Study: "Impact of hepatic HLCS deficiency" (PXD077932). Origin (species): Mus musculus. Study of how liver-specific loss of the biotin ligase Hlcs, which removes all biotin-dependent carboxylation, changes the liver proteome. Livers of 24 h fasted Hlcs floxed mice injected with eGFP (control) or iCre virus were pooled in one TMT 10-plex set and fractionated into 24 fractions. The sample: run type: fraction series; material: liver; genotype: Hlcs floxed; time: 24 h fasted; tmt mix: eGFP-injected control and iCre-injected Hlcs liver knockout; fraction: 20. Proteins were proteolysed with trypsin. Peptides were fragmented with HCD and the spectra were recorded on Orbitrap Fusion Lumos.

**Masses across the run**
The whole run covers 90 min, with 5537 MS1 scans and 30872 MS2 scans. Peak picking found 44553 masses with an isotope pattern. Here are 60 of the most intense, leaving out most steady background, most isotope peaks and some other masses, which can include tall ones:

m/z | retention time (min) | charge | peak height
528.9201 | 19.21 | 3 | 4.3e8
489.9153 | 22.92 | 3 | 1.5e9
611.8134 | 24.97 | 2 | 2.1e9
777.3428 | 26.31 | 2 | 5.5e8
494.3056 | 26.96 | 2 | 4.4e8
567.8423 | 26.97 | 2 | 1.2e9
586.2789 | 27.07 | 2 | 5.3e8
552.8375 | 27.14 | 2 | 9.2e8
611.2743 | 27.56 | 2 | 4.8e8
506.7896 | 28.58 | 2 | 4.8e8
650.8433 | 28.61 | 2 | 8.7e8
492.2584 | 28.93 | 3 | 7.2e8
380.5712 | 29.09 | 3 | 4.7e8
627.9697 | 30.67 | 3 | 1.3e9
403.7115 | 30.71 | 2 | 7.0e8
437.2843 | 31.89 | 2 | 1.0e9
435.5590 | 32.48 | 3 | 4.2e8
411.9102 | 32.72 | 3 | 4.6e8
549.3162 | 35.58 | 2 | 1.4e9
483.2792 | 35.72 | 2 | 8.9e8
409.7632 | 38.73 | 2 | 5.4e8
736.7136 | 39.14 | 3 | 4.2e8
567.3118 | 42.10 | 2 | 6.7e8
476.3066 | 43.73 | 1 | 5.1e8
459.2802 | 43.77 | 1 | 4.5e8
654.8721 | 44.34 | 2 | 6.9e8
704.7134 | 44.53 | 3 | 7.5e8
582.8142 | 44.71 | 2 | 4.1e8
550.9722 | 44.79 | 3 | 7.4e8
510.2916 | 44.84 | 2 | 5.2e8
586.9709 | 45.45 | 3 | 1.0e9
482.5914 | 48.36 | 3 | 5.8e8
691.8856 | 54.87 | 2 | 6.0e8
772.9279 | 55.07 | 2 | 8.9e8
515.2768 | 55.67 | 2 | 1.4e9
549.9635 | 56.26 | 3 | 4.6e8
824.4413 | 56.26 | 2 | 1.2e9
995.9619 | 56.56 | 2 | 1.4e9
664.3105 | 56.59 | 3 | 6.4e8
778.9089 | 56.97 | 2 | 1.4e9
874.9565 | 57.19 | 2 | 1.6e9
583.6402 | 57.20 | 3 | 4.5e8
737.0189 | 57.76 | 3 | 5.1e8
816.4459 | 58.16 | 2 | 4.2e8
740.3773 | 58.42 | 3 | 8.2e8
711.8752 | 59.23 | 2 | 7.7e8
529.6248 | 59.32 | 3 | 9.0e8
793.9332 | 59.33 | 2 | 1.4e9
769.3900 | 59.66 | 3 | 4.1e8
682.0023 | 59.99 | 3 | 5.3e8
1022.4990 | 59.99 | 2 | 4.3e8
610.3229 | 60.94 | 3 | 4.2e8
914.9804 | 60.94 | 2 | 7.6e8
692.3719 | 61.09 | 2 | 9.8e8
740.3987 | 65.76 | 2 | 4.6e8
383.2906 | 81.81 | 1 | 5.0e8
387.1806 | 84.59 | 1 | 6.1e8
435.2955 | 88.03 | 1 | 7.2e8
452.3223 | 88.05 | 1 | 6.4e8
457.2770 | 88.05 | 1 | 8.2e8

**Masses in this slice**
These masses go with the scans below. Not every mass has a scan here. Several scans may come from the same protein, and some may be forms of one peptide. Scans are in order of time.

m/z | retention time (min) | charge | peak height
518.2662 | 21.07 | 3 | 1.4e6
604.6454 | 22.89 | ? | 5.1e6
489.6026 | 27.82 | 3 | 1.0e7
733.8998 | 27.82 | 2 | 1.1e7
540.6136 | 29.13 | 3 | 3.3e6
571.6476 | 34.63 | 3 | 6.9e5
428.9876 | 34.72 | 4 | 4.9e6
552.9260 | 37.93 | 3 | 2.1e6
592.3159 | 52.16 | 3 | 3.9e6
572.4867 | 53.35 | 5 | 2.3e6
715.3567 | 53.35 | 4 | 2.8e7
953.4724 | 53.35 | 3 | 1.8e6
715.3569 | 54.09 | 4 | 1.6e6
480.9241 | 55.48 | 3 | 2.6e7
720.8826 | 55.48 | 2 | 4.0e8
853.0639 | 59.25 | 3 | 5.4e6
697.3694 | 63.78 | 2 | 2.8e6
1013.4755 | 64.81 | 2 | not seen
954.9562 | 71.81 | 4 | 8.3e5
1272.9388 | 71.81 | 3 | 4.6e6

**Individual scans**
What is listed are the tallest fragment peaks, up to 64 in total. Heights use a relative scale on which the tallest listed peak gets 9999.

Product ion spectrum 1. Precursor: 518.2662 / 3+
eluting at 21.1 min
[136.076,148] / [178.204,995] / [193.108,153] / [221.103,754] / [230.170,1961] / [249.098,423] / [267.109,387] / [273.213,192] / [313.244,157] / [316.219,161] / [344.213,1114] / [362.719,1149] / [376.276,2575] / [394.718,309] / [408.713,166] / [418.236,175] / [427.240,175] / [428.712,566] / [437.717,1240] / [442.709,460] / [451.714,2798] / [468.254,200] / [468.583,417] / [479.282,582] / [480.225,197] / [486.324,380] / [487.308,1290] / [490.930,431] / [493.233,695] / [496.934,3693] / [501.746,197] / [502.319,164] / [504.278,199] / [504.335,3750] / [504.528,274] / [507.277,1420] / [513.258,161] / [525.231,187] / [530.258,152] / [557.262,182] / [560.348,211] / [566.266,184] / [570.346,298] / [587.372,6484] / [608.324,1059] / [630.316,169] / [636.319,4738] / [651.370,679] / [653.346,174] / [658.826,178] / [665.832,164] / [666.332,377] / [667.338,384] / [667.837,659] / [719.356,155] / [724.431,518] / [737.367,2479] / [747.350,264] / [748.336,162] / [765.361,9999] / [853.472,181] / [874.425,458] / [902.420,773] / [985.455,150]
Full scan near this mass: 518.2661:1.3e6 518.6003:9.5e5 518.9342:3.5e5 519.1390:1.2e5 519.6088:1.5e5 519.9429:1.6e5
Peptide: (+229.16)-NYEEHM(+15.99)QK(+229.16) (99%)
Peak assignments:
immonium Y 136.076
tag ion 230.170
internal-EH-H2O 249.098
internal-EH 267.109
a1 316.219
b1 344.213
y4-CH4SO^2 362.719
y1 376.276
y4^2 394.718
b5-H2O^2 442.709
b5^2 451.714
a2 479.282
y2-H2O 486.324
y2-NH3 487.308
p-CH4SO^3 496.934
y2 504.335
b2 507.277
b6^2 525.231
y3-CH4SO 587.372
a3 608.324
b3 636.319
y3 651.370
y4-CH4SO 724.431
a4 737.367
b4-H2O 747.350
b4-NH3 748.336
b4 765.361
y5-CH4SO 853.472
a5 874.425
b5 902.420
b6-CH4SO 985.455

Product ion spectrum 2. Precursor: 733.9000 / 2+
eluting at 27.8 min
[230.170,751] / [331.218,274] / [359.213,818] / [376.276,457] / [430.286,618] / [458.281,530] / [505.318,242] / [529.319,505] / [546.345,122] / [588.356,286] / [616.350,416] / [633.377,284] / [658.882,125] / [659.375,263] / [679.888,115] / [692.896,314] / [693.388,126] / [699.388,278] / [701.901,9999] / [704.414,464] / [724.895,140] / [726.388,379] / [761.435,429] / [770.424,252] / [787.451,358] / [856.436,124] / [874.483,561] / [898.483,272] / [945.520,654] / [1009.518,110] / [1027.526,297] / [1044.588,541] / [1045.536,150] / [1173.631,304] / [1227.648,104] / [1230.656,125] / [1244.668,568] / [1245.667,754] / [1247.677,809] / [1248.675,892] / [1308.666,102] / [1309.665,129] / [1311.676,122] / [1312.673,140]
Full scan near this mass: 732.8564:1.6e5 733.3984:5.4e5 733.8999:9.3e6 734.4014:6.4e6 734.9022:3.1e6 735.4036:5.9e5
Peptide: (+229.16)-EVASM(+15.99)AQEK(+229.16) (99%)
Peak assignments:
tag ion 230.170
a1 331.218
b1 359.213
y1 376.276
a2 430.286
b2 458.281
y2 505.318
b3 529.319
a4 588.356
b4 616.350
y3 633.377
b5-CH4SO 699.388
p-CH4SO^2 701.901
y4 704.414
p-H2O^2 724.895
b6-CH4SO 770.424
y5-CH4SO 787.451
y6-CH4SO 874.483
b7-CH4SO 898.483
y7-CH4SO 945.520
y7 1009.518
b8-CH4SO 1027.526
y8-CH4SO 1044.588

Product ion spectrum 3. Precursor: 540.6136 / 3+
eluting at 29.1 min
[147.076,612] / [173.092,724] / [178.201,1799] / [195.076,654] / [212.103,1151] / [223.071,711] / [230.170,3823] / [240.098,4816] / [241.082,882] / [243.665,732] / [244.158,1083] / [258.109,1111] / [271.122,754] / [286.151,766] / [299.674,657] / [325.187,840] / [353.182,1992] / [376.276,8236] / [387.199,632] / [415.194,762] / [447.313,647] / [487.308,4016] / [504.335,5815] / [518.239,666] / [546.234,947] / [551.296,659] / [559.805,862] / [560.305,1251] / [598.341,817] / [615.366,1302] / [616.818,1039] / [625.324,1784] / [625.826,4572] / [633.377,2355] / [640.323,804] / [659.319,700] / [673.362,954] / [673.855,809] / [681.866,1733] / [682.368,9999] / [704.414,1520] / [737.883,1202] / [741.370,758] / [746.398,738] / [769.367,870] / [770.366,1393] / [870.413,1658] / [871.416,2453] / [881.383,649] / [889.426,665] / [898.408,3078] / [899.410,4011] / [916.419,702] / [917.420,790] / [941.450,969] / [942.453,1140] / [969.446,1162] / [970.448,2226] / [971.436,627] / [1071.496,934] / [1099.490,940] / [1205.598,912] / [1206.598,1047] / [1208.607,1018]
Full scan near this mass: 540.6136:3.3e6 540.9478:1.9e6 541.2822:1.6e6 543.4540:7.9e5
Peptide: EQLMREEAEQK(+229.16) (99%)
Peak assignments:
tag ion 230.170
b2-H2O 240.098
b2-NH3 241.082
y2-NH3^2 244.158
b2 258.109
internal-RE 286.151
b3-H2O 353.182
y1 376.276
internal-REE 415.194
y2-NH3 487.308
y2 504.335
internal-MREE 546.234
y7-NH3^2 551.296
y7^2 559.805
y3-H2O 615.366
y8^2 625.324
y3 633.377
b5-H2O 640.323
y9^2 681.866
y4 704.414
b6-H2O 769.367
b7-H2O 898.408
b7 916.419
b7 iso1 917.420
b8-H2O 969.446

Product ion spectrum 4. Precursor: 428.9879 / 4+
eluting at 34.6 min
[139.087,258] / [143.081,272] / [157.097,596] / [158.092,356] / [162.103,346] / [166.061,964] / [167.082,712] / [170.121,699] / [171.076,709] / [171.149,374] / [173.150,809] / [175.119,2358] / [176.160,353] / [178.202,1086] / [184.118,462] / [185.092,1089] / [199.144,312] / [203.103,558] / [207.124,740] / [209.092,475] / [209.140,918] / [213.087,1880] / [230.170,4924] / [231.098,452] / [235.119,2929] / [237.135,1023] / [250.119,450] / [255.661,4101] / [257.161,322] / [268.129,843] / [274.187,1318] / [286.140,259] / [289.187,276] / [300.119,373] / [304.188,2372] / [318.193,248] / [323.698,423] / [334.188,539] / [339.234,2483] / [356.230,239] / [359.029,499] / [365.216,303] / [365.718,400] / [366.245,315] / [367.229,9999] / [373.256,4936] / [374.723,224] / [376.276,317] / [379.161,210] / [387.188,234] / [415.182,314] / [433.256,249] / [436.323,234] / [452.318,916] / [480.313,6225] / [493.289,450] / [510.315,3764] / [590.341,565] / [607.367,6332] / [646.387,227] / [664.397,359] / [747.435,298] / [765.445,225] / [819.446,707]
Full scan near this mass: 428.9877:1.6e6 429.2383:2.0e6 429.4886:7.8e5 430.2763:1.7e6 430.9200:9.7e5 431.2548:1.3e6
Peptide: (+229.16)-HLPSTEPDPHVVR (99%)
Peak assignments:
internal-PS-CO 157.097
y1-NH3 158.092
internal-PS-H2O 167.082
internal-VV-CO 171.149
y1 175.119
b1^2 184.118
internal-PS 185.092
internal-VV 199.144
internal-TE-CO 203.103
internal-PH-CO 207.124
internal-HV-CO 209.140
internal-PD 213.087
tag ion 230.170
internal-TE 231.098
internal-PH 235.119
internal-HV 237.135
y4^2 255.661
y2-NH3 257.161
internal-PST-H2O 268.129
y2 274.187
internal-PST 286.140
b3^2 289.187
y5^2 304.188
b4-H2O^2 323.698
internal-PHV 334.188
a1 339.234
y3-NH3 356.230
b1 367.229
y3 373.256
internal-PSTE 415.182
internal-PHVV 433.256
a2 452.318
b2 480.313
y4-NH3 493.289
y4 510.315
y5-NH3 590.341
y5 607.367
b4-H2O 646.387
b4 664.397
b5-H2O 747.435
b5 765.445
y7 819.446

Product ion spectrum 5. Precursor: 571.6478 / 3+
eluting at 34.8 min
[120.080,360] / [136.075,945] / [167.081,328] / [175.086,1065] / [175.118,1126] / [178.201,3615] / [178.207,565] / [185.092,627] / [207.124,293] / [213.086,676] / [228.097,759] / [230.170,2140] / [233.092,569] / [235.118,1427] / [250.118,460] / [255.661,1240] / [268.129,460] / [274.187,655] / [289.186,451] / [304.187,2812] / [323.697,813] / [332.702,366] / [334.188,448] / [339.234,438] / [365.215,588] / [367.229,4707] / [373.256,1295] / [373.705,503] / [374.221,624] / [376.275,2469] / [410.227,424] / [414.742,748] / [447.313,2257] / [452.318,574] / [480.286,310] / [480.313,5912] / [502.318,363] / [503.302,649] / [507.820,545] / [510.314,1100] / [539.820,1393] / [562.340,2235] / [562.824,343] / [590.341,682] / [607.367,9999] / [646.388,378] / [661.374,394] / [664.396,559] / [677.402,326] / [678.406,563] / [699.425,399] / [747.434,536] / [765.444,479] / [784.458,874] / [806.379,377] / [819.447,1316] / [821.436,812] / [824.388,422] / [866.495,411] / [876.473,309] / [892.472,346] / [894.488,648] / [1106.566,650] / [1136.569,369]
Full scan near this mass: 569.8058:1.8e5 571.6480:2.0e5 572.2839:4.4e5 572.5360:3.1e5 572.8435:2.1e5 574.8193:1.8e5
The same neutral mass as scan 4, in a different charge state and at about the same time. The peaks in common include that scan's y1, y2, y3, y4, y4^2, y5, y5^2 and y7.
Peptide: (+229.16)-HLPSTEPDPHVVR (99%)
Peak assignments:
internal-PS-H2O 167.081
y1 175.118
internal-PS 185.092
internal-PH-CO 207.124
internal-PD 213.086
tag ion 230.170
internal-PH 235.118
y4^2 255.661
y2 274.187
b3^2 289.186
y5^2 304.187
b4-H2O^2 323.697
b4^2 332.702
internal-PHV 334.188
a1 339.234
b1 367.229
y3 373.256
b5-H2O^2 374.221
y7^2 410.227
a2 452.318
b2 480.313
y4 510.314
y5-NH3 590.341
y5 607.367
b4-H2O 646.388
b4 664.396
b5-H2O 747.434
b5 765.444
y7 819.447
a6 866.495
b6-H2O 876.473
b6 894.488
b8 1106.566
y10 1136.569

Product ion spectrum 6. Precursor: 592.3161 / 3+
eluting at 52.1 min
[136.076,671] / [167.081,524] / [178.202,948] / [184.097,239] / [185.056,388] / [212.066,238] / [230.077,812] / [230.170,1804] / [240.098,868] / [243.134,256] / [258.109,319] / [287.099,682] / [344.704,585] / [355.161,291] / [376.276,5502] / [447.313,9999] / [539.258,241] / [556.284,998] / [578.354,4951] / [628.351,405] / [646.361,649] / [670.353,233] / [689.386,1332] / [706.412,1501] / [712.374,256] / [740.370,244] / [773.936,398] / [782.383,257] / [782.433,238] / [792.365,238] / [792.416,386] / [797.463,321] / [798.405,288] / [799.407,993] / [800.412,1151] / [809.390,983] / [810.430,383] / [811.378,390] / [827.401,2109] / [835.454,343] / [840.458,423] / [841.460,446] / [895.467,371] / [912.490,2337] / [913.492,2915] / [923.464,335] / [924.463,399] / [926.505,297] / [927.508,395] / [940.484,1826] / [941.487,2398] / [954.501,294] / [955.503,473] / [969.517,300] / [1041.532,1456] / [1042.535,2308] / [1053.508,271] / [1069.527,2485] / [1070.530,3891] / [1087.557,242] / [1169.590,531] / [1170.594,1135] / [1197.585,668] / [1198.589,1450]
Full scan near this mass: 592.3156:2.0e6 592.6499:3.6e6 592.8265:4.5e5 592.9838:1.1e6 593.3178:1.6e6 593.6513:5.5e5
Peptide: DNGIRPSSLEQMAK(+229.16) (99%)
Peak assignments:
b2-H2O 212.066
b2 230.077
tag ion 230.170
internal-EQ-H2O 240.098
internal-LE 243.134
internal-EQ 258.109
b3 287.099
y1 376.276
y2 447.313
b5-NH3 539.258
b5 556.284
y3 578.354
y4-NH3 689.386
y4 706.412
a7 712.374
b7 740.370
a8 799.407
b8-H2O 809.390
b8 827.401
y5 835.454
a9 912.490
b9-NH3 923.464
b9 940.484
a10 1041.532
b10 1069.527
a11 1169.590
b11 1197.585

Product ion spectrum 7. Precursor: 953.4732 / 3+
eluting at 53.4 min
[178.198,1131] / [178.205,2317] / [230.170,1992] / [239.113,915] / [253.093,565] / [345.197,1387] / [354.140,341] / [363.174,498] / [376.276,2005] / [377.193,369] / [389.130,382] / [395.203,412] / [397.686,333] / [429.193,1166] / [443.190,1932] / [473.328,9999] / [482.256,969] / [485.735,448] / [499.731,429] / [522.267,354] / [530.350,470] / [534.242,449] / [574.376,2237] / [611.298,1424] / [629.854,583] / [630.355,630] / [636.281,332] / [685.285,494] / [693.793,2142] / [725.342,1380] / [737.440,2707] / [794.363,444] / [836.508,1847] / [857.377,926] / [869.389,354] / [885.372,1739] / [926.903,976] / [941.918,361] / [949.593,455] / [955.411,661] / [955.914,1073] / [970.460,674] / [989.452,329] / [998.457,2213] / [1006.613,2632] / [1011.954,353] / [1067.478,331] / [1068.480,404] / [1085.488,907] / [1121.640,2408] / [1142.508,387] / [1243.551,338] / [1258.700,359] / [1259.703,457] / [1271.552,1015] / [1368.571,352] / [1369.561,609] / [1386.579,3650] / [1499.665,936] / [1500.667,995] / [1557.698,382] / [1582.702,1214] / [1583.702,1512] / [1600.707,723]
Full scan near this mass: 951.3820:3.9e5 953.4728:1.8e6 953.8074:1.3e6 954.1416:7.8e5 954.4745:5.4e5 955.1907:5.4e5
Peptide: (+229.16)-DHENC(+57.02)ISGEDITHN(+0.98)GIVYTPK(+229.16) (99%)
Peak assignments:
tag ion 230.170
internal-TH 239.113
internal-HN(+0.98) 253.093
b1 345.197
internal-THN(+0.98) 354.140
b4^2 363.174
y1 376.276
internal-SGED 389.130
b5^2 443.190
y2 473.328
b2 482.256
b6^2 499.731
b7-H2O^2 534.242
y3 574.376
b3 611.298
y9^2 629.854
y9^2 iso1 630.355
b9^2 636.281
b10-NH3^2 685.285
b10^2 693.793
b4 725.342
y4 737.440
y5 836.508
a5 857.377
b13^2 869.389
b5 885.372
b14^2 926.903
y6 949.593
b15^2 955.411
b15^2 iso1 955.914
a6 970.460
b6 998.457
y7 1006.613
b16^2 1011.954
b7-H2O 1067.478
b7-H2O iso1 1068.480
b7 1085.488
y8 1121.640
b8 1142.508
a9 1243.551
y9 1258.700
y9 iso1 1259.703
b9 1271.552
b10-H2O 1368.571
b10-NH3 1369.561
b10 1386.579
b11 1499.665
b11 iso1 1500.667
b12-H2O 1582.702
b12-H2O iso1 1583.702
b12 1600.707

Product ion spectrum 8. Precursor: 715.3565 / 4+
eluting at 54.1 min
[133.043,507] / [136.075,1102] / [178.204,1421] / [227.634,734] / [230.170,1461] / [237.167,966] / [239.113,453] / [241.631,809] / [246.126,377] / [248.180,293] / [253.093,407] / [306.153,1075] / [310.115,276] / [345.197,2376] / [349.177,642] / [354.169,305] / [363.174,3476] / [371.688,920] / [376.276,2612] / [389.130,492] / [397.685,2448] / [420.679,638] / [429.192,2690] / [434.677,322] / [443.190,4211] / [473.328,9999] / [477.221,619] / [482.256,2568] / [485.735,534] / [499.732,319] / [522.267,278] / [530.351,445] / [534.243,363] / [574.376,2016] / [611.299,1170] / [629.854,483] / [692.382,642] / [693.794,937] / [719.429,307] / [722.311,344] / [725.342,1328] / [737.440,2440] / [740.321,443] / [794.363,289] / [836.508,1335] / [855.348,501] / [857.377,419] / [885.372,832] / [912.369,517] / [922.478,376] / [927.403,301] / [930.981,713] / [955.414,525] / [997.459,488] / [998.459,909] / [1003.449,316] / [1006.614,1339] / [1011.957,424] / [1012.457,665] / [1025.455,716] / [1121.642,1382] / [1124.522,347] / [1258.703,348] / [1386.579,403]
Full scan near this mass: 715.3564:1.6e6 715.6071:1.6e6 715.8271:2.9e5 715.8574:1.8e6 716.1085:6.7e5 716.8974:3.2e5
The same neutral mass as scan 7, in a different charge state. Shared peaks include that scan's y2, y3, y4, y5, y7, y8, y9 and y9^2.
Peptide: (+229.16)-DHENC(+57.02)ISGEDITHN(+0.98)GIVYTPK(+229.16) (99%)
Peak assignments:
immonium C(cam) 133.043
immonium Y 136.075
tag ion 230.170
y2^2 237.167
internal-TH 239.113
b2^2 241.631
internal-HN(+0.98) 253.093
b3^2 306.153
internal-HN(+0.98)G 310.115
b1 345.197
b4-H2O^2 354.169
b4^2 363.174
y1 376.276
internal-SGED 389.130
b5-NH3^2 434.677
b5^2 443.190
y2 473.328
b2 482.256
b6^2 499.732
b7-H2O^2 534.243
y3 574.376
b3 611.299
y9^2 629.854
b10^2 693.794
y4-H2O 719.429
b4 725.342
y4 737.440
y5 836.508
a5 857.377
b5 885.372
y15^2 930.981
b15^2 955.414
b6 998.459
b16-NH3^2 1003.449
y7 1006.614
b16^2 1011.957
b16^2 iso1 1012.457
y8 1121.642
y9 1258.703
b10 1386.579

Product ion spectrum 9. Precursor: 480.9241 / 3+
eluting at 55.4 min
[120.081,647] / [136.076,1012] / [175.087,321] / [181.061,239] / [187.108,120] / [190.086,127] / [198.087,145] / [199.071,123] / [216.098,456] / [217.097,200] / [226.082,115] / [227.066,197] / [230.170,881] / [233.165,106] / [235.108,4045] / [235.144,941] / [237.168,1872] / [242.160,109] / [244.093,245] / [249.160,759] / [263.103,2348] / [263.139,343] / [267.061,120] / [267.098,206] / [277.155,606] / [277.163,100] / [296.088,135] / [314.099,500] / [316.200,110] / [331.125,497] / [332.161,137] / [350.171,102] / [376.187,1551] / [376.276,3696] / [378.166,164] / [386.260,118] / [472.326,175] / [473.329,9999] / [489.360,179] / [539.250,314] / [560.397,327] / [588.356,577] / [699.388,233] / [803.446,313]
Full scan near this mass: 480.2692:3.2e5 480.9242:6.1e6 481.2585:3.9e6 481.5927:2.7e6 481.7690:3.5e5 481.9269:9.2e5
Peptide: DFIYVSQDPK(+229.16) (99%)
Peak assignments:
immonium F 120.081
immonium Y 136.076
internal-VS 187.108
internal-SQ-H2O 198.087
internal-SQ 216.098
tag ion 230.170
a2 235.108
internal-YV-CO 235.144
y2^2 237.168
internal-QD 244.093
internal-IY-CO 249.160
b2 263.103
internal-YV 263.139
internal-IY 277.155
internal-SQD 331.125
internal-YVS-H2O 332.161
internal-YVS 350.171
b3 376.187
y1 376.276
y2 473.329
b4 539.250
y3 588.356
y4-NH3 699.388
y5 803.446

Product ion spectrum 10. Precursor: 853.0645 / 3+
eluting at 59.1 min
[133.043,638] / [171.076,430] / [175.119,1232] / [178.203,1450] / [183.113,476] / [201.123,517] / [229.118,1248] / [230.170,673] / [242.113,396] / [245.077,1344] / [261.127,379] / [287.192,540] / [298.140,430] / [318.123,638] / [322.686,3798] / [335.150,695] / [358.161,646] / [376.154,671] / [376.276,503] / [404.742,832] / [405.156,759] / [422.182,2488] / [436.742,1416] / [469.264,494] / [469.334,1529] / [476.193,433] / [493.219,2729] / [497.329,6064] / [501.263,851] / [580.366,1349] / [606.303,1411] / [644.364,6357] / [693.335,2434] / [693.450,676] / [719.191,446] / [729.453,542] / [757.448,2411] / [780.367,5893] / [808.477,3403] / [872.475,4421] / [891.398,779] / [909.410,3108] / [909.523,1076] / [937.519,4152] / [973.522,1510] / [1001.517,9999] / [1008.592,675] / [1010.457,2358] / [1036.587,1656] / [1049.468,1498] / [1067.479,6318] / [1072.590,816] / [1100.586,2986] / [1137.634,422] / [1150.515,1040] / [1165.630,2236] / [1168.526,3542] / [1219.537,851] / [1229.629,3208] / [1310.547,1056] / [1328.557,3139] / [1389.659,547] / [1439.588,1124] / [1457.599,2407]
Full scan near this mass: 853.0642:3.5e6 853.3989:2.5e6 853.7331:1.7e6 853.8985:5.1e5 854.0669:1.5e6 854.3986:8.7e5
Peptide: (+229.16)-GPIM(+15.99)LDEVEC(+57.02)TGTESSLASC(+57.02)R (99%)
Peak assignments:
immonium C(cam) 133.043
y1 175.119
internal-SL-H2O 183.113
internal-SL 201.123
internal-LD 229.118
tag ion 230.170
internal-DE 245.077
internal-IM(+15.99) 261.127
b1 287.192
y2-NH3 318.123
y2 335.150
internal-LDE 358.161
internal-M(+15.99)LD 376.154
y3-NH3 405.156
y3 422.182
a3 469.334
y4-NH3 476.193
y4 493.219
b3 497.329
b4-CH4SO 580.366
y5 606.303
b4 644.364
y6 693.335
b5-CH4SO 693.450
a5 729.453
b5 757.448
y7 780.367
b6-CH4SO 808.477
b6 872.475
y8-H2O 891.398
y8 909.410
b7-CH4SO 937.519
a7 973.522
b7 1001.517
y9 1010.457
b8-CH4SO 1036.587
y10-H2O 1049.468
y10 1067.479
a8 1072.590
b8 1100.586
y11-H2O 1150.515
b9-CH4SO 1165.630
y11 1168.526
b9 1229.629
y12-H2O 1310.547
y12 1328.557
b10 1389.659
y13-H2O 1439.588
y13 1457.599

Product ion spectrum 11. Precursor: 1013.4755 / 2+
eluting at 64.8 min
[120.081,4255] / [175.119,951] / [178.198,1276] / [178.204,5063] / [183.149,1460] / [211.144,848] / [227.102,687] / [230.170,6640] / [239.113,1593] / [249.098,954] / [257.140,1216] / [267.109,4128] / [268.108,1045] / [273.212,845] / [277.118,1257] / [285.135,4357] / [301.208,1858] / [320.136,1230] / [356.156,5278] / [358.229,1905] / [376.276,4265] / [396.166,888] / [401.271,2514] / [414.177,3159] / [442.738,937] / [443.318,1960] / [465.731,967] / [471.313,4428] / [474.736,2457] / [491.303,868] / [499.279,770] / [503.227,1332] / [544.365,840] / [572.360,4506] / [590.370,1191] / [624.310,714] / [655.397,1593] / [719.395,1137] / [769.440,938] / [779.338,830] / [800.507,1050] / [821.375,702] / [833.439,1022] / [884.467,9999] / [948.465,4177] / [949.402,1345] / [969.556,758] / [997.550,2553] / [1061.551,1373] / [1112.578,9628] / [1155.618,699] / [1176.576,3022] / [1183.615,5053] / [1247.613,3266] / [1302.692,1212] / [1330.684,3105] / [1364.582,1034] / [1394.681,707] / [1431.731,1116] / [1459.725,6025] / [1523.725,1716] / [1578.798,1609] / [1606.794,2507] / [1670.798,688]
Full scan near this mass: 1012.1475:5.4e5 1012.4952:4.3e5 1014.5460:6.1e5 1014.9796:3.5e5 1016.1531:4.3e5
Peptide: (+229.16)-AGLTM(+15.99)NDIDAFEFHEA (99%)
Peak assignments:
immonium F 120.081
tag ion 230.170
a1 273.212
b1 301.208
y3 356.156
b2 358.229
internal-EFH-H2O 396.166
internal-EFH 414.177
a3 443.318
b3 471.313
y4 503.227
a4 544.365
b4 572.360
b5-CH4SO 655.397
b5 719.395
b6-CH4SO 769.440
y6 779.338
b6 833.439
b7-CH4SO 884.467
b7 948.465
b8-CH4SO 997.550
b8 1061.551
b9-CH4SO 1112.578
b9 1176.576
b10-CH4SO 1183.615
b10 1247.613
b11-CH4SO 1330.684
b11 1394.681
b12-CH4SO 1459.725
b12 1523.725
b13-CH4SO 1606.794
b13 1670.798

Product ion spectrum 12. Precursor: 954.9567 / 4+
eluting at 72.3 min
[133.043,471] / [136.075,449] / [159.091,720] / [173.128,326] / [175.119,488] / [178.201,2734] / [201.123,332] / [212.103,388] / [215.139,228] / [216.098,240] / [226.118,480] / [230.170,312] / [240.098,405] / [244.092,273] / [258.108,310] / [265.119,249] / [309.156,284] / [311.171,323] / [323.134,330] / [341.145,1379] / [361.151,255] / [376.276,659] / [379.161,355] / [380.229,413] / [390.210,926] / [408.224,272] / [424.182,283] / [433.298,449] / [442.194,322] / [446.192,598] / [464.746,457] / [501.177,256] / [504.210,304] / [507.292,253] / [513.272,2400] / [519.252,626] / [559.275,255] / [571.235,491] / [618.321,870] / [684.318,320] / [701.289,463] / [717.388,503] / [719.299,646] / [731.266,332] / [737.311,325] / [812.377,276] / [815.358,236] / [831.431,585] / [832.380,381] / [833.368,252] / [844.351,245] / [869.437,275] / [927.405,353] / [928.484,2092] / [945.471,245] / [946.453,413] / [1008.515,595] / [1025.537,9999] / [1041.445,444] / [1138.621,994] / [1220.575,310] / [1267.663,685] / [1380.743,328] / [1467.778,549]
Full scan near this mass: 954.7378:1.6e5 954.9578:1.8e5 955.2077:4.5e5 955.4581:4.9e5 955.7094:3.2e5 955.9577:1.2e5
Peptide: EQTYNTLLC(+57.02)PQDTELQDNWSLELPPNVVEGSAR (90%)
Peak assignments:
immonium C(cam) 133.043
immonium Y 136.075
immonium W 159.091
internal-SL-CO 173.128
y1 175.119
internal-SL 201.123
internal-PN 212.103
internal-TL 215.139
internal-NT 216.098
internal-PQ 226.118
b2-H2O 240.098
internal-QD 244.092
b2 258.108
internal-TY 265.119
internal-PPN 309.156
internal-PNV 311.171
b3-H2O 341.145
internal-TYN-H2O 361.151
internal-TYN 379.161
y4 390.210
internal-PPNV 408.224
internal-PQDT 442.194
y9^2 464.746
internal-C(+57.02)PQD 501.177
b4-H2O 504.210
internal-PPNVV 507.292
y10^2 513.272
y5 519.252
internal-PQDTE 571.235
y6 618.321
internal-PQDTEL 684.318
y7 717.388
b6-H2O 719.299
b6 737.311
y8 831.431
b7-H2O 832.380
b7-NH3 833.368
y9 928.484
b8-H2O 945.471
b8-NH3 946.453
y10-NH3 1008.515
y10 1025.537
y11 1138.621
y12 1267.663
y13 1380.743
y14 1467.778

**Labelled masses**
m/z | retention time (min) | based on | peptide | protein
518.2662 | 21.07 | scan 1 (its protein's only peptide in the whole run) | (+229.16)-NYEEHM(+15.99)QK(+229.16) | Mrps15 (rests on one peptide)
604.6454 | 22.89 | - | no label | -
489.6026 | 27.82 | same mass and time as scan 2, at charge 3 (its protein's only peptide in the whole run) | (+229.16)-EVASM(+15.99)AQEK(+229.16) | Bckdhb (rests on one peptide)
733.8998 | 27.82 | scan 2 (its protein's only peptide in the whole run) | (+229.16)-EVASM(+15.99)AQEK(+229.16) | Bckdhb (rests on one peptide)
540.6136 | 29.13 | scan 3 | EQLMREEAEQK(+229.16) | Caprin1
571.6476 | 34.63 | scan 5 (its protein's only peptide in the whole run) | (+229.16)-HLPSTEPDPHVVR | Hnrnpul1 (rests on one peptide)
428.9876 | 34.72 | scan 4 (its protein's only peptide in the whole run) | (+229.16)-HLPSTEPDPHVVR | Hnrnpul1 (rests on one peptide)
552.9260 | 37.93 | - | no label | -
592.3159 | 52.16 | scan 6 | DNGIRPSSLEQMAK(+229.16) | Hadhb
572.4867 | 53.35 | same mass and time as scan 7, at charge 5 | (+229.16)-DHENC(+57.02)ISGEDITHN(+0.98)GIVYTPK(+229.16) | Pzp
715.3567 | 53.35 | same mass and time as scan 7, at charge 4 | (+229.16)-DHENC(+57.02)ISGEDITHN(+0.98)GIVYTPK(+229.16) | Pzp
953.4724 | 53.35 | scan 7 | (+229.16)-DHENC(+57.02)ISGEDITHN(+0.98)GIVYTPK(+229.16) | Pzp
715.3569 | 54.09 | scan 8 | (+229.16)-DHENC(+57.02)ISGEDITHN(+0.98)GIVYTPK(+229.16) | Pzp
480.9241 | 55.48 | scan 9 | DFIYVSQDPK(+229.16) | Hadhb
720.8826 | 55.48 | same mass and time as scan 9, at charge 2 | DFIYVSQDPK(+229.16) | Hadhb
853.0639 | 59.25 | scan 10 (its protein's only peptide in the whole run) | (+229.16)-GPIM(+15.99)LDEVEC(+57.02)TGTESSLASC(+57.02)R | Lgals3bp (rests on one peptide)
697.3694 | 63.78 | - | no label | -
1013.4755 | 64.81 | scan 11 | (+229.16)-AGLTM(+15.99)NDIDAFEFHEA | Hadhb
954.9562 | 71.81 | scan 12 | EQTYNTLLC(+57.02)PQDTELQDNWSLELPPNVVEGSAR | Pzp
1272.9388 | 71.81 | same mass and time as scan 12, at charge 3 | EQTYNTLLC(+57.02)PQDTELQDNWSLELPPNVVEGSAR | Pzp

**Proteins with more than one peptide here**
- Scans 6, 9 and 11: 3 peptides of Trifunctional enzyme subunit beta, mitochondrial (Hadhb, Q99JY0). These scans cover residues 279-292, 340-349 and 367-382 of its 475 residues.
- Scans 7, 8 and 12: 2 peptides of Pregnancy zone protein (Pzp, Q61838). These scans cover residues 638-658 and 925-957 of its 1495 residues.